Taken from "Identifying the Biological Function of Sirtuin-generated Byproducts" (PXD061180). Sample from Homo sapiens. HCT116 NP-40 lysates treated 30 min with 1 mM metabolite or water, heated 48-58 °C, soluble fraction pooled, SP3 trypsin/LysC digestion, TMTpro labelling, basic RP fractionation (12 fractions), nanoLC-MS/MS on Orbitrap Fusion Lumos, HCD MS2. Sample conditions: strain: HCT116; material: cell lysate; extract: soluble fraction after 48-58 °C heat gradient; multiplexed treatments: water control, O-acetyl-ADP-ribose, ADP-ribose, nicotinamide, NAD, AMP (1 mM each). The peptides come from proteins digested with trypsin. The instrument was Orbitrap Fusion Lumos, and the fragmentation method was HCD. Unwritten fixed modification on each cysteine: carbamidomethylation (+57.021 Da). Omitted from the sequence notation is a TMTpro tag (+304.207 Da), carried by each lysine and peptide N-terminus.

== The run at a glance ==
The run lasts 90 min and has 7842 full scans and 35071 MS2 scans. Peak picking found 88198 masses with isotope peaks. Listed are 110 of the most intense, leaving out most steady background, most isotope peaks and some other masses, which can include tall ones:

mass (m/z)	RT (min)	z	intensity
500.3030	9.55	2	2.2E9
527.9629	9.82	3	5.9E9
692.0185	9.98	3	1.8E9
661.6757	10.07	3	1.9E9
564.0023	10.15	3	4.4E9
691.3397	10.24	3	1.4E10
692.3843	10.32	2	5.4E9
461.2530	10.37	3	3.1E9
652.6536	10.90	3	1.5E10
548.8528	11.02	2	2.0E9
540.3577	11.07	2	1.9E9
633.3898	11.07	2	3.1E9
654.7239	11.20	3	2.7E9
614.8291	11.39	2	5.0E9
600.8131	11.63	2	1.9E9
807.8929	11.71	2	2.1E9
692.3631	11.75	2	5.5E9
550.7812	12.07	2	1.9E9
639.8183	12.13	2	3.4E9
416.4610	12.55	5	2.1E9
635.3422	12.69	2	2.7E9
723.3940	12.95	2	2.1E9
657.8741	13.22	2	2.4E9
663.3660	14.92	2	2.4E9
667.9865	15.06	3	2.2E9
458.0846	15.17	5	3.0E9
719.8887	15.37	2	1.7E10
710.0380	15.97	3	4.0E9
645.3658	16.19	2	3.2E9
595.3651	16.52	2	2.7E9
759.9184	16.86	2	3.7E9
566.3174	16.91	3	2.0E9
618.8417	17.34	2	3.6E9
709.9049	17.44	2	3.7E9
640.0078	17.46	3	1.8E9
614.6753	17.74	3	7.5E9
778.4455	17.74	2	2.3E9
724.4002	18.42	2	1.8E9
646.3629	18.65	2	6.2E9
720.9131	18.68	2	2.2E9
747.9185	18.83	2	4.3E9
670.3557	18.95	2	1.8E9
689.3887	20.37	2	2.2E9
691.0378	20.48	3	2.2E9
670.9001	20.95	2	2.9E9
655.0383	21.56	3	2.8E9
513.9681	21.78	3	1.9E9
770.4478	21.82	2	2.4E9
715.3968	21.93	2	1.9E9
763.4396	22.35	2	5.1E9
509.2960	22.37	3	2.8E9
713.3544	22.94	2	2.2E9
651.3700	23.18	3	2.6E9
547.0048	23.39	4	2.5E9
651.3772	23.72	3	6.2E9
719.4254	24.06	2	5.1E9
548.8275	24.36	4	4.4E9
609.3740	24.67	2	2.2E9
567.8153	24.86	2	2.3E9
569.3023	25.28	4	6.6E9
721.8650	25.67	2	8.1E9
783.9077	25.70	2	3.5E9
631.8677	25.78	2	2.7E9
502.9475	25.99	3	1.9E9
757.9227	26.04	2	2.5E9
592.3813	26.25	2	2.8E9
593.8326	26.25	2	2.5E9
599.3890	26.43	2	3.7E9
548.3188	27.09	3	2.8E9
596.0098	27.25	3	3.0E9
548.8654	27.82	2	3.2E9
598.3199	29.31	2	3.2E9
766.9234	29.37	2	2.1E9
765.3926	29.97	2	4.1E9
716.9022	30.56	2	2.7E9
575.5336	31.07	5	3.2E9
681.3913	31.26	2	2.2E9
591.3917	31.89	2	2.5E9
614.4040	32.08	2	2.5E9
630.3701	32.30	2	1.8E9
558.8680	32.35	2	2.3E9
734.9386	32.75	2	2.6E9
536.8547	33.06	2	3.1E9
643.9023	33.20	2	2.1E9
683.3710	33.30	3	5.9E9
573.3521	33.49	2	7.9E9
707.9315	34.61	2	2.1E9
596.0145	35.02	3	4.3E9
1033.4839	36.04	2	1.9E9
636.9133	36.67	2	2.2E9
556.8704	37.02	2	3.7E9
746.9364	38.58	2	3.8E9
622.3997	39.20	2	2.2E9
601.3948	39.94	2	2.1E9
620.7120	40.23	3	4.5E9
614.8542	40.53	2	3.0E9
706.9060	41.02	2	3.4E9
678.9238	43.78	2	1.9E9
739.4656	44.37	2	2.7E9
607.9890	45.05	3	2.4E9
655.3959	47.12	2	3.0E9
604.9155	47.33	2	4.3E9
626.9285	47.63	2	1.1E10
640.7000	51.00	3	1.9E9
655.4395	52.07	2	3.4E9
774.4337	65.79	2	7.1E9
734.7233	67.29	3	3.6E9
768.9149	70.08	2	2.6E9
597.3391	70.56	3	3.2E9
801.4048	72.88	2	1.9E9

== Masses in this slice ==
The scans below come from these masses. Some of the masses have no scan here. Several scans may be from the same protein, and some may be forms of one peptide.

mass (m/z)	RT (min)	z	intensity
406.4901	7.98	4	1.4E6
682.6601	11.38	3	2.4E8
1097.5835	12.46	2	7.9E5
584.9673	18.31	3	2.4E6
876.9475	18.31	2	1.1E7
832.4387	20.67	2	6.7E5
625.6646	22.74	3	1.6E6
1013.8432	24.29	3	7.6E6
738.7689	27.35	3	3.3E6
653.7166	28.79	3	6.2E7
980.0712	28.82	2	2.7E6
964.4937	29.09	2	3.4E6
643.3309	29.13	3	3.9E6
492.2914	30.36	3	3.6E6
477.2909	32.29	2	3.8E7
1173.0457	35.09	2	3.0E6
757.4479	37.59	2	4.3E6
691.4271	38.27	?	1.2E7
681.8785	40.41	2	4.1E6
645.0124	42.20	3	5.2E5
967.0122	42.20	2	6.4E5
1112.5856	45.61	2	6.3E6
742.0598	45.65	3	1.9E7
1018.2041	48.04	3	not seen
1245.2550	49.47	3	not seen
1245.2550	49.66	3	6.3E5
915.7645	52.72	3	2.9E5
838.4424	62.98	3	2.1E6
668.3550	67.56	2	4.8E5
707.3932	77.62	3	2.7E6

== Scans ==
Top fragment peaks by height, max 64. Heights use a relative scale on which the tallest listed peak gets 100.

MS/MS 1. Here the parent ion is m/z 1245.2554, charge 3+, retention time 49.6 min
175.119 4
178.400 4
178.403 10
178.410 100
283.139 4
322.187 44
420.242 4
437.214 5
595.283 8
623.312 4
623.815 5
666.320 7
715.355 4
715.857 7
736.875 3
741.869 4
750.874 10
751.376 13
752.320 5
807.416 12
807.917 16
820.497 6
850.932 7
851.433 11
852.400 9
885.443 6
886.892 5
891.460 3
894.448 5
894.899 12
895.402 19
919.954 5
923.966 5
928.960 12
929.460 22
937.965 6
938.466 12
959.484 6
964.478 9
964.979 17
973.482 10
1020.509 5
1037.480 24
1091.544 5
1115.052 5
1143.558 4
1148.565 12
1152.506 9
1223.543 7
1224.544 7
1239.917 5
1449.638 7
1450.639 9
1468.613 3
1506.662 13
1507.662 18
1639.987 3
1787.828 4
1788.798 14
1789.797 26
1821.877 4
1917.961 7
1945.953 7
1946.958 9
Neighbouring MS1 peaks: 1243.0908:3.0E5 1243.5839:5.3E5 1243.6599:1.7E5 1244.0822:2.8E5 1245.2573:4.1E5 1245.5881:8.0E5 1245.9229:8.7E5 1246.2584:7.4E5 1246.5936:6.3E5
ID: DRWEEAGPPSALSSSAPGQGPEADGQWASADFR - 0.99
Protein: Death-inducer obliterator 1 (DIDO1, Q9BTC0)
Marked peaks:
| m/z | ion |
|---|---|
| 175.119 | y1 |
| 283.139 | int(PGQ) |
| 322.187 | y2 |
| 420.242 | b1 |
| 437.214 | y3 |
| 595.283 | y5 |
| 623.312 | b8²⁺ |
| 623.815 | b8²⁺ 13C |
| 666.320 | y6 |
| 715.355 | b10²⁺ |
| 741.869 | b11-H2O²⁺ |
| 750.874 | b11²⁺ |
| 751.376 | b11²⁺ 13C |
| 807.416 | b12²⁺ |
| 807.917 | b12²⁺ 13C |
| 850.932 | b13²⁺ |
| 851.433 | b13²⁺ 13C |
| 852.400 | y7 |
| 885.443 | b14-H2O²⁺ |
| 891.460 | b4 |
| 894.448 | b14²⁺ |
| 894.899 | y17²⁺ |
| 895.402 | y17²⁺ 13C |
| 928.960 | b15-H2O²⁺ |
| 929.460 | b15-H2O²⁺ 13C |
| 937.965 | b15²⁺ |
| 938.466 | b15²⁺ 13C |
| 964.478 | b16-H2O²⁺ |
| 964.979 | b16-H2O²⁺ 13C |
| 973.482 | b16²⁺ |
| 1020.509 | b5 |
| 1037.480 | y9 |
| 1091.544 | b6 |
| 1148.565 | b7 |
| 1152.506 | y10 |
| 1223.543 | y11 |
| 1224.544 | y11 13C |
| 1449.638 | y13 |
| 1450.639 | y13 13C |
| 1506.662 | y14 |
| 1507.662 | y14 13C |
| 1788.798 | y17 |
| 1789.797 | y17 13C |
| 1917.961 | a16 |
| 1945.953 | b16 |
| 1946.958 | b16 13C |

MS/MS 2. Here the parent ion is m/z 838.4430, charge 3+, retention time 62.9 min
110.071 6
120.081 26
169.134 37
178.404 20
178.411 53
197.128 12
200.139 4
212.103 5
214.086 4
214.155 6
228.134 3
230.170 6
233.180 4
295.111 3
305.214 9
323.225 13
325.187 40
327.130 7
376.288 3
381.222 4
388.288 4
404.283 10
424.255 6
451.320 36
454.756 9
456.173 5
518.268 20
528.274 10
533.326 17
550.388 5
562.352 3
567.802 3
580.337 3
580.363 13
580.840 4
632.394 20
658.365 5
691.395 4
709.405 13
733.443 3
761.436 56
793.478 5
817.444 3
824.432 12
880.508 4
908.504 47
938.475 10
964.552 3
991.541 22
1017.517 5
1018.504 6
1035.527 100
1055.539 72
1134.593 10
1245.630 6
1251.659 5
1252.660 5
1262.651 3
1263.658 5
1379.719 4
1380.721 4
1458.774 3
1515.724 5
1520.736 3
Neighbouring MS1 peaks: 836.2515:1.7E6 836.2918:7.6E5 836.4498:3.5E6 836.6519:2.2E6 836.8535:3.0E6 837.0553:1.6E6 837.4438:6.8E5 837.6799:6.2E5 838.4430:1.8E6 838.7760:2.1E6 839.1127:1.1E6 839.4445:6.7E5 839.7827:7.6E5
ID: VEVEFM(+15.99)PVQVPNDEEK - 0.99
Protein: Lysophosphatidylcholine acyltransferase 2 (LPCAT2, Q7L5N7)
Marked peaks:
| m/z | ion |
|---|---|
| 120.081 | immonium F |
| 169.134 | int(PV-CO) |
| 197.128 | int(PV) |
| 200.139 | int(VQ-CO) |
| 212.103 | int(PN) |
| 228.134 | int(VQ) |
| 295.111 | int(FM(+15.99)) |
| 305.214 | cleaved tag |
| 325.187 | int(PVQ) |
| 327.130 | int(PND) |
| 376.288 | a1 |
| 404.283 | b1 |
| 424.255 | int(PVQV) |
| 451.320 | y1 |
| 456.173 | int(PNDE) |
| 518.268 | y6²⁺ |
| 533.326 | b2 |
| 562.352 | y2-H2O |
| 567.802 | y7²⁺ |
| 580.363 | y2 |
| 632.394 | b3 |
| 691.395 | y3-H2O |
| 709.405 | y3 |
| 733.443 | a4 |
| 761.436 | b4 |
| 824.432 | y4 |
| 880.508 | a5 |
| 908.504 | b5 |
| 938.475 | y5 |
| 991.541 | b6-CH4SO |
| 1017.517 | y6-H2O |
| 1018.504 | y6-NH3 |
| 1035.527 | y6 |
| 1055.539 | b6 |
| 1134.593 | y7 |
| 1245.630 | y8-NH3 |
| 1251.659 | b8 |
| 1252.660 | b8 13C |
| 1262.651 | y8 |
| 1263.658 | y8 13C |
| 1379.719 | b9 |
| 1380.721 | b9 13C |
| 1458.774 | y10 |

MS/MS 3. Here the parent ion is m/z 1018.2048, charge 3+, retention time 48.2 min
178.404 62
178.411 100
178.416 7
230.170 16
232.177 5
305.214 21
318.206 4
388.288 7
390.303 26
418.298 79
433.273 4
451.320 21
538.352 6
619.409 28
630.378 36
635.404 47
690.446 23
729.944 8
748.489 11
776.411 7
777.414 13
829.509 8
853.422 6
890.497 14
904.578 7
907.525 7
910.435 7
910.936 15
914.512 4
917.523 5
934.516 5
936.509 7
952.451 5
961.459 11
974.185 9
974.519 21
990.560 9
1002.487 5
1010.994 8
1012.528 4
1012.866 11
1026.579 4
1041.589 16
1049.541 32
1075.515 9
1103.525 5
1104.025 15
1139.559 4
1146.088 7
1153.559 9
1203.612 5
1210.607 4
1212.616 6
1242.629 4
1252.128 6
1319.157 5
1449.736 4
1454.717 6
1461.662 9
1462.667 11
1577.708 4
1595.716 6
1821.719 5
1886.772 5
ID: REEGPAETVGSEASDTVEGVLPSK - 0.90
Protein: Death-inducer obliterator 1 (DIDO1, Q9BTC0)
Marked peaks:
| m/z | ion |
|---|---|
| 305.214 | cleaved tag |
| 318.206 | y3²⁺ |
| 451.320 | y1 |
| 538.352 | y2 |
| 635.404 | y3 |
| 748.489 | y4 |
| 904.578 | y6 |
| 910.435 | b15²⁺ |
| 952.451 | b16-NH3²⁺ |
| 1012.528 | prec-NH3³⁺ |
| 1012.866 | prec-NH3³⁺ 13C |
| 1103.525 | b19²⁺ |

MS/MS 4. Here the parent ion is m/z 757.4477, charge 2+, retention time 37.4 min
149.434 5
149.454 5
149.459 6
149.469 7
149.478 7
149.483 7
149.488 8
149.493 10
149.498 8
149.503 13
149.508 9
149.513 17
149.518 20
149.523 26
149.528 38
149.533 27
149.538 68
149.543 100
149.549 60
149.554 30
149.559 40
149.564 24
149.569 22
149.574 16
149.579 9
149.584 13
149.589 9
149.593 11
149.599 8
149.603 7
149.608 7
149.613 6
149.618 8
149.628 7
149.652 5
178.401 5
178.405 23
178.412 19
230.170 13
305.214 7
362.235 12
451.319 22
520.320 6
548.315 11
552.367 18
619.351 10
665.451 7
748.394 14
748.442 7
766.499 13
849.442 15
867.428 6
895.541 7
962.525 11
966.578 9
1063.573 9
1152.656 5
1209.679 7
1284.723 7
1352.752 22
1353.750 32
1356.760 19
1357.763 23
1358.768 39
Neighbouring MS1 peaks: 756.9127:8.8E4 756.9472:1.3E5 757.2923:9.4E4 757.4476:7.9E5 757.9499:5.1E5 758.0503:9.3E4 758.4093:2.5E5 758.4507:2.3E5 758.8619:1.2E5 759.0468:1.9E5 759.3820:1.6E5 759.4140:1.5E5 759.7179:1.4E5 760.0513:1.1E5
ID: GWAETLTK - 0.99
Protein: 5-taurinomethyluridine-[tRNA] synthase subunit GTPB3, mitochondrial (GTPBP3, Q969Y2)
Marked peaks:
| m/z | ion |
|---|---|
| 305.214 | cleaved tag |
| 362.235 | b1 |
| 451.319 | y1 |
| 520.320 | a2 |
| 548.315 | b2 |
| 552.367 | y2 |
| 619.351 | b3 |
| 665.451 | y3 |
| 748.394 | b4 |
| 748.442 | prec-H2O²⁺ |
| 766.499 | y4 |
| 849.442 | b5 |
| 895.541 | y5 |
| 962.525 | b6 |
| 966.578 | y6 |
| 1063.573 | b7 |
| 1152.656 | y7 |

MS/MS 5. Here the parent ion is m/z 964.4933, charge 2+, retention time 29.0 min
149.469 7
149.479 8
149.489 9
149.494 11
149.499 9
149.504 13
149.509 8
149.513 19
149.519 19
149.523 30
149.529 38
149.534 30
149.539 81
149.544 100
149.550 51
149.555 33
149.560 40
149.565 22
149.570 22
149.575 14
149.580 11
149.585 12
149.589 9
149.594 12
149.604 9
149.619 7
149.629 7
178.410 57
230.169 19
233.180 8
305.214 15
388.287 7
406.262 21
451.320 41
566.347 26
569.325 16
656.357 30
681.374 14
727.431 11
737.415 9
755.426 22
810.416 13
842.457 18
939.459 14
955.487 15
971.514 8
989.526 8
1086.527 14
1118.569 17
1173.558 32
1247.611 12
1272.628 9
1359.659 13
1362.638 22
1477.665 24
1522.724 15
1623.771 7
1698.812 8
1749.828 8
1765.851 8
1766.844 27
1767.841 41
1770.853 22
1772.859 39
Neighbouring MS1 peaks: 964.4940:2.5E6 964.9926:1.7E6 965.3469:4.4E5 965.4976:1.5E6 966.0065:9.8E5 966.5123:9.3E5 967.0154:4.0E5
ID: TYSVSFEEDDK - 0.99
Protein: Transmembrane 9 superfamily member 2 (TM9SF2, Q99805)
Marked peaks:
| m/z | ion |
|---|---|
| 305.214 | cleaved tag |
| 406.262 | b1 |
| 451.320 | y1 |
| 566.347 | y2 |
| 569.325 | b2 |
| 656.357 | b3 |
| 681.374 | y3 |
| 727.431 | a4 |
| 737.415 | b4-H2O |
| 755.426 | b4 |
| 810.416 | y4 |
| 842.457 | b5 |
| 939.459 | y5 |
| 955.487 | prec-H2O²⁺ |
| 971.514 | b6-H2O |
| 989.526 | b6 |
| 1086.527 | y6 |
| 1118.569 | b7 |
| 1173.558 | y7 |
| 1247.611 | b8 |
| 1272.628 | y8 |
| 1359.659 | y9 |
| 1362.638 | b9 |
| 1477.665 | b10 |
| 1522.724 | y10 |

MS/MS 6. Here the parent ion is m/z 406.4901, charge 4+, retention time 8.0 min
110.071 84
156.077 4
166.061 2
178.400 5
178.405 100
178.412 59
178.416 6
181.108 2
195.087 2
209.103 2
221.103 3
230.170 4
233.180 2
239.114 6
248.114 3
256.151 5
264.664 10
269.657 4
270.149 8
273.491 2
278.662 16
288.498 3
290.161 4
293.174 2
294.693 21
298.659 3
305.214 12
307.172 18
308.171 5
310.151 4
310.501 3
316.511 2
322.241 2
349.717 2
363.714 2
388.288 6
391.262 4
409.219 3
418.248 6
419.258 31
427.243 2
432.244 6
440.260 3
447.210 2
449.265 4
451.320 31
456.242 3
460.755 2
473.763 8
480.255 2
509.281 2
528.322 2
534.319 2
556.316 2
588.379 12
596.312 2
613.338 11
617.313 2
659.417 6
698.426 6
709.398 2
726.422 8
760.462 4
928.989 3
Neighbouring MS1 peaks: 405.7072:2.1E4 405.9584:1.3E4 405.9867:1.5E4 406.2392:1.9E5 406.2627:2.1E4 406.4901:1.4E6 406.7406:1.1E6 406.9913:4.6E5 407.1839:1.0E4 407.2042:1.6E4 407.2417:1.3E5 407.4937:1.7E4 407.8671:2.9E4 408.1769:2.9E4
ID: NHGIHTAHK - 0.99
Protein: Isoform 2 of Low molecular weight phosphotyrosine protein phosphatase (ACP1, P24666-2)
Marked peaks:
| m/z | ion |
|---|---|
| 110.071 | immonium H |
| 181.108 | int(AH-CO) |
| 195.087 | int(HG) |
| 209.103 | int(AH) |
| 221.103 | int(HT-H2O) |
| 239.114 | int(HT) |
| 269.657 | b2-H2O²⁺ |
| 270.149 | b2-NH3²⁺ |
| 278.662 | b2²⁺ |
| 288.498 | b5³⁺ |
| 294.693 | y2²⁺ |
| 298.659 | b3-NH3²⁺ |
| 305.214 | cleaved tag |
| 307.172 | b3²⁺ |
| 308.171 | int(HGI) |
| 310.151 | int(HTA) |
| 363.714 | b4²⁺ |
| 391.262 | a1 |
| 409.219 | int(GIHT) |
| 419.258 | b1 |
| 432.244 | b5²⁺ |
| 440.260 | y5-H2O²⁺ |
| 447.210 | int(HTAH) |
| 449.265 | y5²⁺ |
| 451.320 | y1 |
| 473.763 | b6-H2O²⁺ |
| 509.281 | b7-H2O²⁺ |
| 528.322 | a2 |
| 534.319 | y7²⁺ |
| 556.316 | b2 |
| 588.379 | y2 |
| 596.312 | b3-NH3 |
| 613.338 | b3 |
| 659.417 | y3 |
| 698.426 | a4 |
| 709.398 | b4-NH3 |
| 726.422 | b4 |
| 760.462 | y4 |

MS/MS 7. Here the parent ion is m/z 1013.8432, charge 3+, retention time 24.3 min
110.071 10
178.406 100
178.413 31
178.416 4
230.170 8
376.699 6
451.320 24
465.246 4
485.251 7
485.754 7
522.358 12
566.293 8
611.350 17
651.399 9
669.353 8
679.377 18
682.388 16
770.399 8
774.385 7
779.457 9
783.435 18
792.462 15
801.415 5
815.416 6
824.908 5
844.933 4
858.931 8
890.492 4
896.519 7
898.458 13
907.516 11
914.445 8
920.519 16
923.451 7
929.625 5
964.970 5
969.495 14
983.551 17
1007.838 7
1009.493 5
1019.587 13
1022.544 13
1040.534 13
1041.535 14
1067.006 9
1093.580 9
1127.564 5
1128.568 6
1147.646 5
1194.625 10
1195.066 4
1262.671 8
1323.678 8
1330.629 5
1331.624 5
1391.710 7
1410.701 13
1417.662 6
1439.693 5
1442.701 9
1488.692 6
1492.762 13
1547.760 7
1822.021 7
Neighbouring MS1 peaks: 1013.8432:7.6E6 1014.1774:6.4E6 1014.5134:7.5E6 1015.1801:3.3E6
ID: CTILQVQDETHSETADQQEAK - 0.99
Protein: Death-inducer obliterator 1 (DIDO1, Q9BTC0)
Marked peaks:
| m/z | ion |
|---|---|
| 110.071 | immonium H |
| 451.320 | y1 |
| 465.246 | b1 |
| 522.358 | y2 |
| 566.293 | b2 |
| 651.399 | y3 |
| 679.377 | b3 |
| 774.385 | y11²⁺ |
| 779.457 | y4 |
| 792.462 | b4 |
| 815.416 | b11²⁺ |
| 824.908 | y12²⁺ |
| 858.931 | b12²⁺ |
| 890.492 | y5-NH3 |
| 907.516 | y5 |
| 914.445 | b13-H2O²⁺ |
| 920.519 | b5 |
| 923.451 | b13²⁺ |
| 964.970 | b14-H2O²⁺ |
| 1007.838 | prec-H2O³⁺ |
| 1009.493 | b15²⁺ |
| 1019.587 | b6 |
| 1022.544 | y6 |
| 1067.006 | b16²⁺ |
| 1093.580 | y7 |
| 1147.646 | b7 |
| 1194.625 | y8 |
| 1195.066 | b18²⁺ |
| 1262.671 | b8 |
| 1323.678 | y9 |
| 1391.710 | b9 |
| 1410.701 | y10 |
| 1492.762 | b10 |
| 1547.760 | y11 |

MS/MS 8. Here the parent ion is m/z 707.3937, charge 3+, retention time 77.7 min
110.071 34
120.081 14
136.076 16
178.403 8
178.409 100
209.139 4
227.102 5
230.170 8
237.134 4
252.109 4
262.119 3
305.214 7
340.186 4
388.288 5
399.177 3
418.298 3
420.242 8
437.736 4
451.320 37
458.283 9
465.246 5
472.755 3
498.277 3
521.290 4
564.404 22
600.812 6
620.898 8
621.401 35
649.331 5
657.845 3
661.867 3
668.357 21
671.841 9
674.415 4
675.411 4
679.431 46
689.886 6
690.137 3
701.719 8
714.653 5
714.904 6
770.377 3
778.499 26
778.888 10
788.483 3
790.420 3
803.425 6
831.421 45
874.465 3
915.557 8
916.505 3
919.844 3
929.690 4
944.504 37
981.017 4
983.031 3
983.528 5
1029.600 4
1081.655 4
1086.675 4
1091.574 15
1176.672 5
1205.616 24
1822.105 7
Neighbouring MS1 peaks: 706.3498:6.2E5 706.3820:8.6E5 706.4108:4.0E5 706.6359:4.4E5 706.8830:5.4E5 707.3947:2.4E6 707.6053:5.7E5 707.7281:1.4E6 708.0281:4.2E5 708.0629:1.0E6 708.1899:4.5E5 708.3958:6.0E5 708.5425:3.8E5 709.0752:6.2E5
ID: DTFYIFNHVDIK - 0.99
Protein: Transmembrane 9 superfamily member 2 (TM9SF2, Q99805)
Marked peaks:
| m/z | ion |
|---|---|
| 110.071 | immonium H |
| 120.081 | immonium F |
| 136.076 | immonium Y |
| 209.139 | int(HV-CO) |
| 237.134 | int(HV) |
| 252.109 | int(NH) |
| 262.119 | int(FN) |
| 305.214 | cleaved tag |
| 399.177 | int(FNH) |
| 420.242 | b1 |
| 451.320 | y1 |
| 458.283 | y5²⁺ |
| 465.246 | int(HVDI) |
| 521.290 | b2 |
| 564.404 | y2 |
| 668.357 | b3 |
| 671.841 | b8²⁺ |
| 679.431 | y3 |
| 701.719 | prec-NH3³⁺ |
| 770.377 | b10-NH3²⁺ |
| 778.499 | y4 |
| 778.888 | b10²⁺ |
| 803.425 | a4 |
| 831.421 | b4 |
| 915.557 | y5 |
| 916.505 | a5 |
| 944.504 | b5 |
| 1029.600 | y6 |
| 1091.574 | b6 |
| 1176.672 | y7 |
| 1205.616 | b7 |

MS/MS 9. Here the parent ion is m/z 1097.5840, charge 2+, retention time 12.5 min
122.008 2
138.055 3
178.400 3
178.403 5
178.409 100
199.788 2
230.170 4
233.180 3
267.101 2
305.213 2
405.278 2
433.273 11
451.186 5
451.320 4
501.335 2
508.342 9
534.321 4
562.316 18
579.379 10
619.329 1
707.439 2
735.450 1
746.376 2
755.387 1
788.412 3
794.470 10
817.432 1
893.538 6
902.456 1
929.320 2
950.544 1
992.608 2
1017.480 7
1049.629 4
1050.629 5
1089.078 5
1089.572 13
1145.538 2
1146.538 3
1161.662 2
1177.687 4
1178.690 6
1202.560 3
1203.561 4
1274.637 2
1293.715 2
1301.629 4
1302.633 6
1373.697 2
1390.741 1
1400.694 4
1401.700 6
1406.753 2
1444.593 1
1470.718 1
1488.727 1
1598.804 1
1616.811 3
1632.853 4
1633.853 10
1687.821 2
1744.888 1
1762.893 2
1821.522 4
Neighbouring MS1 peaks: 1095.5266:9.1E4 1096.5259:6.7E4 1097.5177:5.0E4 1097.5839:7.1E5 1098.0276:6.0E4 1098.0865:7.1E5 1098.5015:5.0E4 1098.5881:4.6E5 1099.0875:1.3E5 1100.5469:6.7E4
ID: QEPENDQGVVSQAGK - 0.99
Protein: Death-inducer obliterator 1 (DIDO1, Q9BTC0)
Marked peaks:
| m/z | ion |
|---|---|
| 305.213 | cleaved tag |
| 405.278 | a1 |
| 433.273 | b1 |
| 451.320 | y1 |
| 508.342 | y2 |
| 534.321 | a2 |
| 562.316 | b2 |
| 579.379 | y3 |
| 707.439 | y4 |
| 788.412 | b4 |
| 794.470 | y5 |
| 893.538 | y6 |
| 902.456 | b5 |
| 992.608 | y7 |
| 1017.480 | b6 |
| 1049.629 | y8 |
| 1089.078 | prec-NH3²⁺ |
| 1145.538 | b7 |
| 1177.687 | y9 |
| 1202.560 | b8 |
| 1203.561 | b8 13C |
| 1301.629 | b9 |
| 1302.633 | b9 13C |
| 1400.694 | b10 |
| 1401.700 | b10 13C |
| 1406.753 | y11 |
| 1632.853 | y13 |

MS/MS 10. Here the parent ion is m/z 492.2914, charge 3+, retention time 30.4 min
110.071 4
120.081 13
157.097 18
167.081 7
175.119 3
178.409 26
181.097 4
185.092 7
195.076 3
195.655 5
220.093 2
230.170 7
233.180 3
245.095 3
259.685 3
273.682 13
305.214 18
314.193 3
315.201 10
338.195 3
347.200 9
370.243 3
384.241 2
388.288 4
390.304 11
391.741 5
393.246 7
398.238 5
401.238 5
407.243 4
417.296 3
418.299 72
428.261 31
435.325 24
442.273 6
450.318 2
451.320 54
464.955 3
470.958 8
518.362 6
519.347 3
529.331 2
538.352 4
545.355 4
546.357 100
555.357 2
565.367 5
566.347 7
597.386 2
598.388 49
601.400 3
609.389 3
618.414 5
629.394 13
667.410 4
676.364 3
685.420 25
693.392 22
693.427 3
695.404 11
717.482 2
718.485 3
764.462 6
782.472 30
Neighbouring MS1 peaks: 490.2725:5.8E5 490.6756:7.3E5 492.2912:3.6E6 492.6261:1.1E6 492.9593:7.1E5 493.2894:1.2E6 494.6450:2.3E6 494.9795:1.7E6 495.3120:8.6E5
ID: LQM(+15.99)PSFK - 0.99
Protein: Protein AHNAK2 (AHNAK2, Q8IVF2)
Marked peaks:
| m/z | ion |
|---|---|
| 120.081 | immonium F |
| 157.097 | int(PS-CO) |
| 167.081 | int(PS-H2O) |
| 185.092 | int(PS) |
| 245.095 | int(M(+15.99)P) |
| 305.214 | cleaved tag |
| 390.304 | a1 |
| 391.741 | y4²⁺ |
| 418.299 | b1 |
| 451.320 | y1 |
| 470.958 | prec-CH4SO³⁺ |
| 518.362 | a2 |
| 529.331 | b2-NH3 |
| 546.357 | b2 |
| 598.388 | y2 |
| 629.394 | b3-CH4SO |
| 667.410 | y3-H2O |
| 676.364 | b3-NH3 |
| 685.420 | y3 |
| 693.392 | b3 |
| 764.462 | y4-H2O |
| 782.472 | y4 |

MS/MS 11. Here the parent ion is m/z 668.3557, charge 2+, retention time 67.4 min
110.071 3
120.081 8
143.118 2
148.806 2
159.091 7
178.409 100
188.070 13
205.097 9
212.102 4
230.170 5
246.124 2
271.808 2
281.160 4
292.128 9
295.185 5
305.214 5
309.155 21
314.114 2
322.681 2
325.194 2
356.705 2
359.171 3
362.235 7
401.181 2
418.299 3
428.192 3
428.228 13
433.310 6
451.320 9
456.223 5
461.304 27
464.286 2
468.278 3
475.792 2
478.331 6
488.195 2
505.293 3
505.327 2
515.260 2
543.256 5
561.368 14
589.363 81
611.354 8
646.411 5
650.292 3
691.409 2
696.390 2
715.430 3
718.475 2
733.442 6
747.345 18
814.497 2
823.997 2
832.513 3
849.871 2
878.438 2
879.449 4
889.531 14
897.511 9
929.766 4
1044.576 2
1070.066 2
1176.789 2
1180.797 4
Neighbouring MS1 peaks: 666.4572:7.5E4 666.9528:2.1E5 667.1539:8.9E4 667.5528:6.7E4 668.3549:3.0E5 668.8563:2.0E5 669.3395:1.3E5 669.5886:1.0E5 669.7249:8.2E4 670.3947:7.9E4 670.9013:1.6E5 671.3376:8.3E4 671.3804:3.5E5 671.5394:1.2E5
ID: GVQPPNFSW - 0.99
Protein: Dual specificity protein phosphatase 23 (DUSP23, Q9BVJ7)
Marked peaks:
| m/z | ion |
|---|---|
| 120.081 | immonium F |
| 159.091 | immonium W |
| 205.097 | y1 |
| 292.128 | y2 |
| 305.214 | cleaved tag |
| 309.155 | int(PPN) |
| 359.171 | int(PNF) |
| 362.235 | b1 |
| 433.310 | a2 |
| 456.223 | int(PPNF) |
| 461.304 | b2 |
| 543.256 | int(PPNFS) |
| 561.368 | a3 |
| 589.363 | b3 |
| 650.292 | y5 |
| 747.345 | y6 |
| 897.511 | b6 |
| 1044.576 | b7 |

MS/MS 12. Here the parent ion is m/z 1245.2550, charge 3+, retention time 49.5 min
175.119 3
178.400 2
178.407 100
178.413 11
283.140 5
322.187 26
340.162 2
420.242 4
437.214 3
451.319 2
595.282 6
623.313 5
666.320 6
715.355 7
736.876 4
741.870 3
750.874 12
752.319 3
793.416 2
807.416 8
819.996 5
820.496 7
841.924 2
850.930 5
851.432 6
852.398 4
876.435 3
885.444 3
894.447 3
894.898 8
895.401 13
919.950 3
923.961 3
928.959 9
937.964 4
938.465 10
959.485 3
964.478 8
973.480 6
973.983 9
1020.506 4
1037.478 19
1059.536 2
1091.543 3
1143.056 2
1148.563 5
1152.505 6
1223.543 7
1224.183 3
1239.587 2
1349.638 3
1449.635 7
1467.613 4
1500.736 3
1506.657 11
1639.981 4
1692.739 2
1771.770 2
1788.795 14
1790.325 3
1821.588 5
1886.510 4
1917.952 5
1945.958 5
Same precursor as scan 1 and at about the same time. The peaks in common include that scan's y7, y9, y10, y11, y13, y14, y17 and y17²⁺.
ID: DRWEEAGPPSALSSSAPGQGPEADGQWASADFR - 0.99
Protein: Death-inducer obliterator 1 (DIDO1, Q9BTC0)
Marked peaks:
| m/z | ion |
|---|---|
| 175.119 | y1 |
| 283.140 | int(PGQ) |
| 322.187 | y2 |
| 340.162 | int(PGQG) |
| 420.242 | b1 |
| 437.214 | y3 |
| 595.282 | y5 |
| 623.313 | b8²⁺ |
| 666.320 | y6 |
| 715.355 | b10²⁺ |
| 741.870 | b11-H2O²⁺ |
| 750.874 | b11²⁺ |
| 807.416 | b12²⁺ |
| 841.924 | b13-H2O²⁺ |
| 850.930 | b13²⁺ |
| 851.432 | b13²⁺ 13C |
| 852.398 | y7 |
| 885.444 | b14-H2O²⁺ |
| 894.447 | b14²⁺ |
| 894.898 | y17²⁺ |
| 895.401 | y17²⁺ 13C |
| 928.959 | b15-H2O²⁺ |
| 937.964 | b15²⁺ |
| 964.478 | b16-H2O²⁺ |
| 973.480 | b16²⁺ |
| 973.983 | b16²⁺ 13C |
| 1020.506 | b5 |
| 1037.478 | y9 |
| 1091.543 | b6 |
| 1143.056 | b20²⁺ |
| 1148.563 | b7 |
| 1152.505 | y10 |
| 1223.543 | y11 |
| 1239.587 | prec-NH3³⁺ |
| 1449.635 | y13 |
| 1500.736 | b11 |
| 1506.657 | y14 |
| 1771.770 | y17-NH3 |
| 1788.795 | y17 |
| 1917.952 | a16 |
| 1945.958 | b16 |

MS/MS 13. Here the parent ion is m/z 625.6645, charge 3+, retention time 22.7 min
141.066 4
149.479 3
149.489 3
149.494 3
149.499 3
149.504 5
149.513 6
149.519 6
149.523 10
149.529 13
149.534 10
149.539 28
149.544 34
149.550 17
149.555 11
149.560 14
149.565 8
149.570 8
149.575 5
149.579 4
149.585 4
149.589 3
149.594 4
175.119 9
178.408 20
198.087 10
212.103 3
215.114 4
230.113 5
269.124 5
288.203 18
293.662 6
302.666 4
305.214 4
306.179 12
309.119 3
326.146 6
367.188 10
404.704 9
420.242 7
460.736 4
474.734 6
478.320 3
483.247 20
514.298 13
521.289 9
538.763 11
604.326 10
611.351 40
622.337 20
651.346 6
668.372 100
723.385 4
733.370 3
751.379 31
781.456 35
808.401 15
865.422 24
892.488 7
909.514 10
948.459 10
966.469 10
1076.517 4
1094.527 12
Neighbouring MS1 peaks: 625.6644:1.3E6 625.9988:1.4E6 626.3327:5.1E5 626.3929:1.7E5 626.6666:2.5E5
ID: DTTEGGTQIGPPEIR - 0.99
Protein: Protein AHNAK2 (AHNAK2, Q8IVF2)
Marked peaks:
| m/z | ion |
|---|---|
| 175.119 | y1 |
| 212.103 | int(TQ-H2O) |
| 230.113 | int(TQ) |
| 288.203 | y2 |
| 305.214 | cleaved tag |
| 306.179 | y5²⁺ |
| 420.242 | b1 |
| 514.298 | y4 |
| 521.289 | b2 |
| 604.326 | b3-H2O |
| 611.351 | y5 |
| 622.337 | b3 |
| 651.346 | y6-NH3 |
| 668.372 | y6 |
| 723.385 | a4 |
| 733.370 | b4-H2O |
| 751.379 | b4 |
| 781.456 | y7 |
| 808.401 | b5 |
| 865.422 | b6 |
| 892.488 | y8-NH3 |
| 909.514 | y8 |
| 948.459 | b7-H2O |
| 966.469 | b7 |
| 1076.517 | b8-H2O |
| 1094.527 | b8 |

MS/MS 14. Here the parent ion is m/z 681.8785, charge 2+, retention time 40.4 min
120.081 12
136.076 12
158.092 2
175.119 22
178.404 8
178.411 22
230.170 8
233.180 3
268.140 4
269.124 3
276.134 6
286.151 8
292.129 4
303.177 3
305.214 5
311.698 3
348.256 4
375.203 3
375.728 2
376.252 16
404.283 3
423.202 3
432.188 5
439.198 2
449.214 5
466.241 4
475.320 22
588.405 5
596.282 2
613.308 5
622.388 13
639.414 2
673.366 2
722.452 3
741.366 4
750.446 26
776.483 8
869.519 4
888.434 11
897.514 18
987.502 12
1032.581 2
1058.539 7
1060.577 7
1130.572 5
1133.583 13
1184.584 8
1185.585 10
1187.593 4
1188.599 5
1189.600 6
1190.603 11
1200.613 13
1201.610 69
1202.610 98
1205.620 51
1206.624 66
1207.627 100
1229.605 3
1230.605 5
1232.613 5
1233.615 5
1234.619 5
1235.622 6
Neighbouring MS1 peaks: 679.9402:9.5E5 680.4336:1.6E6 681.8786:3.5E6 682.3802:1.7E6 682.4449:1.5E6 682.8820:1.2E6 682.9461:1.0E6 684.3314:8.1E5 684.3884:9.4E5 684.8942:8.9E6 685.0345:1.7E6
ID: AVFQFYQR - 0.99
Protein: Dual specificity protein phosphatase 23 (DUSP23, Q9BVJ7)
Marked peaks:
| m/z | ion |
|---|---|
| 120.081 | immonium F |
| 136.076 | immonium Y |
| 158.092 | y1-NH3 |
| 175.119 | y1 |
| 286.151 | y2-NH3 |
| 303.177 | y2 |
| 305.214 | cleaved tag |
| 348.256 | a1 |
| 375.203 | int(VFQ) |
| 376.252 | b1 |
| 423.202 | int(FQF) |
| 439.198 | int(QFY) |
| 449.214 | y3-NH3 |
| 466.241 | y3 |
| 475.320 | b2 |
| 596.282 | y4-NH3 |
| 613.308 | y4 |
| 622.388 | b3 |
| 673.366 | prec-NH3²⁺ |
| 722.452 | a4 |
| 741.366 | y5 |
| 750.446 | b4 |
| 869.519 | a5 |
| 888.434 | y6 |
| 897.514 | b5 |
| 987.502 | y7 |
| 1032.581 | a6 |
| 1060.577 | b6 |

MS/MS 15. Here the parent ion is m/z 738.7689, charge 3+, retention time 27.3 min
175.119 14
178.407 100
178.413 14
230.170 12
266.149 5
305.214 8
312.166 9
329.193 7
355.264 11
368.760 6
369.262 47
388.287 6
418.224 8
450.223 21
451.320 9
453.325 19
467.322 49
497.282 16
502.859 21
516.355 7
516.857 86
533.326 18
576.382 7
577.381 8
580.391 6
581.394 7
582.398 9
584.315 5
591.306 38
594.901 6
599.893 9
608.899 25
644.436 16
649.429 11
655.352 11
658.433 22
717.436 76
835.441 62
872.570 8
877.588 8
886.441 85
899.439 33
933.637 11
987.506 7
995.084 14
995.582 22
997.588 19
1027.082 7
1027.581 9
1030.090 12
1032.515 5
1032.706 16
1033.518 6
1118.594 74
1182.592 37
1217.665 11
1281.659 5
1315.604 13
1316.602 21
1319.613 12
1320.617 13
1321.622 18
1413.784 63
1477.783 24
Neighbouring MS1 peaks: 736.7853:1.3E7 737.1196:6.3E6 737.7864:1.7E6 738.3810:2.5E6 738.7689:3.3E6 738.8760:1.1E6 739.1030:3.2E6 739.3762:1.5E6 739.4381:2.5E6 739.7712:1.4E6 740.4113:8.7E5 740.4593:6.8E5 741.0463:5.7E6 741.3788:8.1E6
ID: KPVVPSVPM(+15.99)ASPAPGR - 0.99
Protein: Death-inducer obliterator 1 (DIDO1, Q9BTC0)
Marked peaks:
| m/z | ion |
|---|---|
| 175.119 | y1 |
| 266.149 | int(PAP) |
| 305.214 | cleaved tag |
| 312.166 | y3-NH3 |
| 329.193 | y3 |
| 369.262 | b1²⁺ |
| 418.224 | y9-CH4SO²⁺ |
| 450.223 | y9²⁺ |
| 467.322 | b3²⁺ |
| 497.282 | y5 |
| 516.857 | b4²⁺ |
| 584.315 | y6 |
| 599.893 | b6-H2O²⁺ |
| 608.899 | b6²⁺ |
| 649.429 | b7-H2O²⁺ |
| 655.352 | y7 |
| 658.433 | b7²⁺ |
| 717.436 | prec-CH4SO³⁺ |
| 835.441 | y9-CH4SO |
| 899.439 | y9 |
| 933.637 | b3 |
| 1032.706 | b4 |
| 1118.594 | y12-CH4SO |
| 1182.592 | y12 |
| 1217.665 | y13-CH4SO |
| 1281.659 | y13 |
| 1413.784 | y15-CH4SO |
| 1477.783 | y15 |

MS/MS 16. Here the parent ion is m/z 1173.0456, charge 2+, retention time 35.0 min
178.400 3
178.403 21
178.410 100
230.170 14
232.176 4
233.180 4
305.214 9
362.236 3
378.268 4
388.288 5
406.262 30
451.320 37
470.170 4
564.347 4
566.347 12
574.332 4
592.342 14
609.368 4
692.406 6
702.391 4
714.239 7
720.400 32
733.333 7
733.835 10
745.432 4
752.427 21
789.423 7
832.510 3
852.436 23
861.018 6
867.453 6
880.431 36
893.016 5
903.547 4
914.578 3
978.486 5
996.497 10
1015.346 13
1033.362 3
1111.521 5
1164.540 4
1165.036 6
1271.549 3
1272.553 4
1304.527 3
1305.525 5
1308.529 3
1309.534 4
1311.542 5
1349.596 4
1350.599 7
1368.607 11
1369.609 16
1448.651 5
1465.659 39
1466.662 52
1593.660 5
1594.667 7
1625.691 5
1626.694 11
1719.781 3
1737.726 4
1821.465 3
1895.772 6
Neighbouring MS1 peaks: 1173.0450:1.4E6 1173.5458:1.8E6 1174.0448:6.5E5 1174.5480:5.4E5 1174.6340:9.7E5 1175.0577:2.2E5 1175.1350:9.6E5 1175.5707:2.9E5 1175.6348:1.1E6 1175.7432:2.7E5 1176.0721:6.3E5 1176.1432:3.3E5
ID: TWQCPPCDEDWDK - 0.99
Protein: Gametocyte-specific factor 1 (GTSF1, Q8WW33)
Marked peaks:
| m/z | ion |
|---|---|
| 305.214 | cleaved tag |
| 378.268 | a1 |
| 406.262 | b1 |
| 451.320 | y1 |
| 470.170 | int(PPCD) |
| 564.347 | a2 |
| 566.347 | y2 |
| 574.332 | b2-H2O |
| 592.342 | b2 |
| 692.406 | a3 |
| 702.391 | b3-H2O |
| 714.239 | int(PPCDED) |
| 720.400 | b3 |
| 733.333 | y9²⁺ |
| 733.835 | y9²⁺ 13C |
| 752.427 | y3 |
| 852.436 | a4 |
| 867.453 | y4 |
| 880.431 | b4 |
| 978.486 | y5-H2O |
| 996.497 | y5 |
| 1111.521 | y6 |
| 1164.540 | prec-NH3²⁺ |
| 1165.036 | prec-NH3²⁺ 13C |
| 1271.549 | y7 |
| 1272.553 | y7 13C |
| 1349.596 | b8 |
| 1350.599 | y8-H2O |
| 1368.607 | y8 |
| 1369.609 | y8 13C |
| 1465.659 | y9 |
| 1466.662 | y9 13C |
| 1593.660 | b10 |
| 1594.667 | b10 13C |
| 1625.691 | y10 |

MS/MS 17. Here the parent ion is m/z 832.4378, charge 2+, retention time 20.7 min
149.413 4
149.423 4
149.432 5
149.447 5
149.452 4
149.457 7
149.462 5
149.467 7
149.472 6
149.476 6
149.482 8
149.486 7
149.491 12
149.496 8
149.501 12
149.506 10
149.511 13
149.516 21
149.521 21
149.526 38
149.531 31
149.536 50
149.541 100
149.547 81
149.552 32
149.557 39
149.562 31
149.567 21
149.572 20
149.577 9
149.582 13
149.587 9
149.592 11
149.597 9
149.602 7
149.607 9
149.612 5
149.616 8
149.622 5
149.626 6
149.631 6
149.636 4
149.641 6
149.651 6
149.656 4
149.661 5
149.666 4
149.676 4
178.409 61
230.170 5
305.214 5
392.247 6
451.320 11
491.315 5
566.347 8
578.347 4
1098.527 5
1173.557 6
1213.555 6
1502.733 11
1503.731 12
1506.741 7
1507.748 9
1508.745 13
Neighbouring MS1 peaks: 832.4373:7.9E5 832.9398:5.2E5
ID: SVSFEEDDK - 0.50 / anything else - 0.50
Protein: Transmembrane 9 superfamily member 2 (TM9SF2, Q99805), if the peptide is right
Marked peaks:
| m/z | ion |
|---|---|
| 305.214 | cleaved tag |
| 392.247 | b1 |
| 451.320 | y1 |
| 491.315 | b2 |
| 566.347 | y2 |
| 578.347 | b3 |
| 1098.527 | b7 |
| 1173.557 | y7 |
| 1213.555 | b8 |

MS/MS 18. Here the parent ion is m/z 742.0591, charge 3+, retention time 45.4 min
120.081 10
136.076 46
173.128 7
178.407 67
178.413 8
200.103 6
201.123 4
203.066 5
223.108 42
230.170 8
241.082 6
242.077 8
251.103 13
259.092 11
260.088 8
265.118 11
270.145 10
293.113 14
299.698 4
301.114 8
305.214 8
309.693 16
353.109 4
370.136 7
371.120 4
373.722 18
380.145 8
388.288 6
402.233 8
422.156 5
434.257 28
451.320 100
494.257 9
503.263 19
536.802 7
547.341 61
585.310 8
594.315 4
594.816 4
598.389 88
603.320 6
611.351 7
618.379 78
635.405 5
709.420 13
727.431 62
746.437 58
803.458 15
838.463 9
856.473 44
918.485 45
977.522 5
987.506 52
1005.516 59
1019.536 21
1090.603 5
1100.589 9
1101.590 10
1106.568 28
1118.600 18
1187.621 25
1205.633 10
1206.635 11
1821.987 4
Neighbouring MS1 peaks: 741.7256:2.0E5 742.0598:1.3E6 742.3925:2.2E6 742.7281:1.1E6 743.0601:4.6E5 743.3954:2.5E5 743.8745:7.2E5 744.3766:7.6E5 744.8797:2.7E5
ID: EIAQGDSISYEEFK - 0.99
Protein: Lysophosphatidylcholine acyltransferase 2 (LPCAT2, Q7L5N7)
Marked peaks:
| m/z | ion |
|---|---|
| 120.081 | immonium F |
| 136.076 | immonium Y |
| 173.128 | int(SI-CO) |
| 200.103 | int(AQ) |
| 201.123 | int(SI) |
| 203.066 | int(DS) |
| 223.108 | int(SY-CO) |
| 241.082 | int(EE-H2O) |
| 242.077 | int(GDS-H2O) |
| 251.103 | int(SY) |
| 259.092 | int(EE) |
| 260.088 | int(GDS) |
| 265.118 | int(YE-CO) |
| 293.113 | int(YE) |
| 299.698 | y2²⁺ |
| 301.114 | int(QGD) |
| 305.214 | cleaved tag |
| 380.145 | int(SYE) |
| 422.156 | int(YEE) |
| 434.257 | b1 |
| 451.320 | y1 |
| 547.341 | b2 |
| 598.389 | y2 |
| 618.379 | b3 |
| 709.420 | y3-H2O |
| 727.431 | y3 |
| 746.437 | b4 |
| 803.458 | b5 |
| 838.463 | y4-H2O |
| 856.473 | y4 |
| 918.485 | b6 |
| 977.522 | a7 |
| 987.506 | b7-H2O |
| 1005.516 | b7 |
| 1019.536 | y5 |
| 1090.603 | a8 |
| 1100.589 | b8-H2O |
| 1101.590 | b8-H2O 13C |
| 1106.568 | y6 |
| 1118.600 | b8 |
| 1187.621 | b9-H2O |
| 1205.633 | b9 |
| 1206.635 | b9 13C |

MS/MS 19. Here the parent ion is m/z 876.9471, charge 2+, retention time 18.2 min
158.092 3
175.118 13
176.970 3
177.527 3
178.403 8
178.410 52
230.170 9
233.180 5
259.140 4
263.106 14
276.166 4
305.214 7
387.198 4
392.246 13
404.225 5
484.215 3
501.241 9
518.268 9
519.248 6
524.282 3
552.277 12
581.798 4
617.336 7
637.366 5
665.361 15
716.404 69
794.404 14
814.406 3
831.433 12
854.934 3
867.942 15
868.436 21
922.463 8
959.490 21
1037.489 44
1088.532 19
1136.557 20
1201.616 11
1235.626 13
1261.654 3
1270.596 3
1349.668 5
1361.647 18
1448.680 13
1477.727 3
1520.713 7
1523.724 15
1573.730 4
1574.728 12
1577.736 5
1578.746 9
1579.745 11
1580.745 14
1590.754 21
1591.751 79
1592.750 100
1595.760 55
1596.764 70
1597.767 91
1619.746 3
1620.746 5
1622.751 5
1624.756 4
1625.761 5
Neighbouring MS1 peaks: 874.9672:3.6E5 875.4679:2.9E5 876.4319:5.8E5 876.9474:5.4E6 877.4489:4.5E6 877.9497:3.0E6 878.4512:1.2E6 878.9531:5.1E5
ID: SCIEQDVVNQTR - 0.99
Protein: Gametocyte-specific factor 1 (GTSF1, Q8WW33)
Marked peaks:
| m/z | ion |
|---|---|
| 158.092 | y1-NH3 |
| 175.118 | y1 |
| 259.140 | y2-NH3 |
| 276.166 | y2 |
| 305.214 | cleaved tag |
| 387.198 | y3-NH3 |
| 392.246 | b1 |
| 404.225 | y3 |
| 501.241 | y4-NH3 |
| 518.268 | y4 |
| 524.282 | a2 |
| 552.277 | b2 |
| 617.336 | y5 |
| 637.366 | a3 |
| 665.361 | b3 |
| 716.404 | y6 |
| 794.404 | b4 |
| 814.406 | y7-NH3 |
| 831.433 | y7 |
| 867.942 | prec-H2O²⁺ |
| 868.436 | prec-NH3²⁺ |
| 922.463 | b5 |
| 959.490 | y8 |
| 1037.489 | b6 |
| 1088.532 | y9 |
| 1136.557 | b7 |
| 1201.616 | y10 |
| 1235.626 | b8 |
| 1349.668 | b9 |
| 1361.647 | y11 |
| 1477.727 | b10 |

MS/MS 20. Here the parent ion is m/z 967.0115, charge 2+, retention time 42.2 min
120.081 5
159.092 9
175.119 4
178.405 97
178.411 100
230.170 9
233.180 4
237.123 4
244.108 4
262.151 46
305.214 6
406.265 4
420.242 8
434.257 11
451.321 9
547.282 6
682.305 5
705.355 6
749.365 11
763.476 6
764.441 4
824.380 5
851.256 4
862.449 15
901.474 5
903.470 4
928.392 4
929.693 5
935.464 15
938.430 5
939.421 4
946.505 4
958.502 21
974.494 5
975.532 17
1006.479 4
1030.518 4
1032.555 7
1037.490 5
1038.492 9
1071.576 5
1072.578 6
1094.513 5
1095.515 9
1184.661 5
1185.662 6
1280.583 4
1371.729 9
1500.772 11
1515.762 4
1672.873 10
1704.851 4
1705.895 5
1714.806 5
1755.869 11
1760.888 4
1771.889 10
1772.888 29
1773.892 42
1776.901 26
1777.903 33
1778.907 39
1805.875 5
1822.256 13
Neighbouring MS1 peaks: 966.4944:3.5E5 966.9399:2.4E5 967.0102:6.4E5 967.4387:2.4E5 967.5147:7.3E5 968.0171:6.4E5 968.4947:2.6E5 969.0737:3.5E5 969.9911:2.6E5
ID: EEGELIGPVGTGLDSR - 0.99
Protein: Protein AHNAK2 (AHNAK2, Q8IVF2)
Marked peaks:
| m/z | ion |
|---|---|
| 175.119 | y1 |
| 262.151 | y2 |
| 305.214 | cleaved tag |
| 406.265 | a1 |
| 434.257 | b1 |
| 547.282 | y5 |
| 705.355 | y7 |
| 749.365 | b4 |
| 862.449 | b5 |
| 901.474 | y9 |
| 958.502 | y10 |
| 975.532 | b6 |
| 1032.555 | b7 |
| 1071.576 | y11 |
| 1072.578 | y11 13C |
| 1184.661 | y12 |
| 1185.662 | y12 13C |

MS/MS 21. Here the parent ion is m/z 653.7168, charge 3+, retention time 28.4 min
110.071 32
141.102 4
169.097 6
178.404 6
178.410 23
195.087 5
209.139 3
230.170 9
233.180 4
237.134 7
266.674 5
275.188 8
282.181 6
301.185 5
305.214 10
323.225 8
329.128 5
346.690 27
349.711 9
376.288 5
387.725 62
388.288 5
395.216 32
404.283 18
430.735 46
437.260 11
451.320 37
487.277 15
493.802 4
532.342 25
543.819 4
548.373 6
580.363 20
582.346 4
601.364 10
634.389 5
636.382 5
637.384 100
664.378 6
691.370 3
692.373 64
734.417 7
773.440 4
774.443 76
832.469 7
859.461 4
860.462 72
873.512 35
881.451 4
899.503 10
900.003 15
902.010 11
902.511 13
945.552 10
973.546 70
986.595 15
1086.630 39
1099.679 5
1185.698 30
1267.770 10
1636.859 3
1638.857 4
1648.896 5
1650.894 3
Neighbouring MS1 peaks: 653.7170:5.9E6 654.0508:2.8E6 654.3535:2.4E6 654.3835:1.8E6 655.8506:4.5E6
ID: VQCPALIVHGEK - 0.99
Protein: Serine hydrolase BPHL (BPHL, Q86WA6)
Marked peaks:
| m/z | ion |
|---|---|
| 110.071 | immonium H |
| 141.102 | int(PA-CO) |
| 169.097 | int(PA) |
| 195.087 | int(HG) |
| 209.139 | int(VH-CO) |
| 237.134 | int(VH) |
| 282.181 | int(PAL) |
| 305.214 | cleaved tag |
| 329.128 | int(CPA) |
| 376.288 | a1 |
| 387.725 | y4²⁺ |
| 404.283 | b1 |
| 437.260 | y5²⁺ |
| 451.320 | y1 |
| 493.802 | y6²⁺ |
| 532.342 | b2 |
| 580.363 | y2 |
| 634.389 | y9²⁺ |
| 637.384 | y3 |
| 664.378 | a3 |
| 692.373 | b3 |
| 774.443 | y4 |
| 832.469 | a5 |
| 860.462 | b5 |
| 873.512 | y5 |
| 945.552 | a6 |
| 973.546 | b6 |
| 986.595 | y6 |
| 1086.630 | b7 |
| 1099.679 | y7 |
| 1185.698 | b8 |
| 1267.770 | y9 |

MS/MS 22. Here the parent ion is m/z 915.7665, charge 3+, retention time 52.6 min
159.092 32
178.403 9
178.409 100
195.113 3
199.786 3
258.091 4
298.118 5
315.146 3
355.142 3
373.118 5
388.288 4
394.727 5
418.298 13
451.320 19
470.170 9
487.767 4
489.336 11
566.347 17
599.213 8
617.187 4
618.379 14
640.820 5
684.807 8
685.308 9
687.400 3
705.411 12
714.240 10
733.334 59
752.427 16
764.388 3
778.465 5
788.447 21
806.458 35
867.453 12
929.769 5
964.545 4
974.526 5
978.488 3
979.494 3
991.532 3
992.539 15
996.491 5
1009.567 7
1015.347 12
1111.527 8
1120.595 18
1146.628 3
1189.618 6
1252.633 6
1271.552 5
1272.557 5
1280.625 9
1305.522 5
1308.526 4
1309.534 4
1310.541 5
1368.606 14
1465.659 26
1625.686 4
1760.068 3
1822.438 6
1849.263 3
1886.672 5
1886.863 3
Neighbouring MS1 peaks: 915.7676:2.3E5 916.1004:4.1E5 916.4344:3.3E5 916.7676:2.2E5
Against scan 16, the neutral mass is about 400.20 Da heavier. Recurring here: that scan's y4, y5, y6, y7, y8, y9, y9²⁺ and y10. Shifted by that mass: that scan's b1 to 806.458 (b5 here), b2 to 992.539 (b6 here), b3 to 1120.595 (b7 here), b4 to 1280.625 (b8 here).
ID: LAESTWQCPPCDEDWDK - 0.99
Protein: Gametocyte-specific factor 1 (GTSF1, Q8WW33)
Marked peaks:
| m/z | ion |
|---|---|
| 159.092 | immonium W |
| 195.113 | int(PP) |
| 258.091 | int(CP) |
| 315.146 | int(WQ) |
| 355.142 | int(CPP) |
| 373.118 | int(PCD) |
| 418.298 | b1 |
| 451.320 | y1 |
| 470.170 | int(PPCD) |
| 489.336 | b2 |
| 566.347 | y2 |
| 599.213 | int(PPCDE) |
| 617.187 | int(PCDED) |
| 618.379 | b3 |
| 684.807 | y8²⁺ |
| 685.308 | y8²⁺ 13C |
| 687.400 | b4-H2O |
| 705.411 | b4 |
| 714.240 | int(PPCDED) |
| 733.334 | y9²⁺ |
| 752.427 | y3 |
| 778.465 | a5 |
| 788.447 | b5-H2O |
| 806.458 | b5 |
| 867.453 | y4 |
| 964.545 | a6 |
| 974.526 | b6-H2O |
| 978.488 | y5-H2O |
| 979.494 | y5-H2O 13C |
| 992.539 | b6 |
| 996.491 | y5 |
| 1111.527 | y6 |
| 1120.595 | b7 |
| 1252.633 | a8 |
| 1271.552 | y7 |
| 1272.557 | y7 13C |
| 1280.625 | b8 |
| 1368.606 | y8 |
| 1465.659 | y9 |
| 1625.686 | y10 |

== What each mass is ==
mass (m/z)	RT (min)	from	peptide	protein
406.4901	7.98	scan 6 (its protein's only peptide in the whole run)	NHGIHTAHK	ACP1 (rests on one peptide)
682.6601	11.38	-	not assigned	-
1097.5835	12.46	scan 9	QEPENDQGVVSQAGK	DIDO1
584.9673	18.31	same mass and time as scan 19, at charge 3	SCIEQDVVNQTR	GTSF1
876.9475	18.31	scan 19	SCIEQDVVNQTR	GTSF1
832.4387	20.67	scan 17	SVSFEEDDK (only a guess)	TM9SF2, if the peptide is right
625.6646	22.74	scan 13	DTTEGGTQIGPPEIR	AHNAK2
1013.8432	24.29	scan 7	CTILQVQDETHSETADQQEAK	DIDO1
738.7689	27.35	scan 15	KPVVPSVPM(+15.99)ASPAPGR	DIDO1
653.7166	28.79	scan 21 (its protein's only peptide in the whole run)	VQCPALIVHGEK	BPHL (rests on one peptide)
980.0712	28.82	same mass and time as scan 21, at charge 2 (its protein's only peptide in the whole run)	VQCPALIVHGEK	BPHL (rests on one peptide)
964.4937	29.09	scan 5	TYSVSFEEDDK	TM9SF2
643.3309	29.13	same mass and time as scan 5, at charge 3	TYSVSFEEDDK	TM9SF2
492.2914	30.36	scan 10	LQM(+15.99)PSFK	AHNAK2
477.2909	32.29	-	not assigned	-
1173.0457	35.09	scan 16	TWQCPPCDEDWDK	GTSF1
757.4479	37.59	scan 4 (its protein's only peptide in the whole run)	GWAETLTK	GTPBP3 (rests on one peptide)
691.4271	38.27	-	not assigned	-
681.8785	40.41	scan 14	AVFQFYQR	DUSP23
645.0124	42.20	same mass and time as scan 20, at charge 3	EEGELIGPVGTGLDSR	AHNAK2
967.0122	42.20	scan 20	EEGELIGPVGTGLDSR	AHNAK2
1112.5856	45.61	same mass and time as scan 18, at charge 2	EIAQGDSISYEEFK	LPCAT2
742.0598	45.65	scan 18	EIAQGDSISYEEFK	LPCAT2
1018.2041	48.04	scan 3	REEGPAETVGSEASDTVEGVLPSK	DIDO1
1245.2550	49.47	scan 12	DRWEEAGPPSALSSSAPGQGPEADGQWASADFR	DIDO1
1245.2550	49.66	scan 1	DRWEEAGPPSALSSSAPGQGPEADGQWASADFR	DIDO1
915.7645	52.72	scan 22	LAESTWQCPPCDEDWDK	GTSF1
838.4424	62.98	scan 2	VEVEFM(+15.99)PVQVPNDEEK	LPCAT2
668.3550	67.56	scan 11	GVQPPNFSW	DUSP23
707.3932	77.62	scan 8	DTFYIFNHVDIK	TM9SF2

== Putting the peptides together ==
- Scans 1, 3, 7, 9, 12 and 15: 5 peptides of Death-inducer obliterator 1 (DIDO1, Q9BTC0). These scans cover residues 193-231, 319-339, 640-655 and 2039-2071 of its 2240 residues.
- Scans 2 and 18: 2 peptides of Lysophosphatidylcholine acyltransferase 2 (LPCAT2, Q7L5N7). These scans cover residues 281-296 and 474-487 of its 544 residues.
- Scans 5 and 8: 2 peptides of Transmembrane 9 superfamily member 2 (TM9SF2, Q99805). These scans cover residues 204-215 and 270-280 of its 663 residues. Scan 17 may belong here too.
- Scans 10, 13 and 20: 3 peptides of Protein AHNAK2 (AHNAK2, Q8IVF2). These scans cover residues 469-483, 1414-1420 and 5746-5761 of its 5795 residues.
- Scans 11 and 14: 2 peptides of Dual specificity protein phosphatase 23 (DUSP23, Q9BVJ7). These scans cover residues 2-10 and 141-148 of its 150 residues.
- Scans 16, 19 and 22: 3 peptides of Gametocyte-specific factor 1 (GTSF1, Q8WW33). These scans cover residues 75-86 and 93-109 of its 167 residues.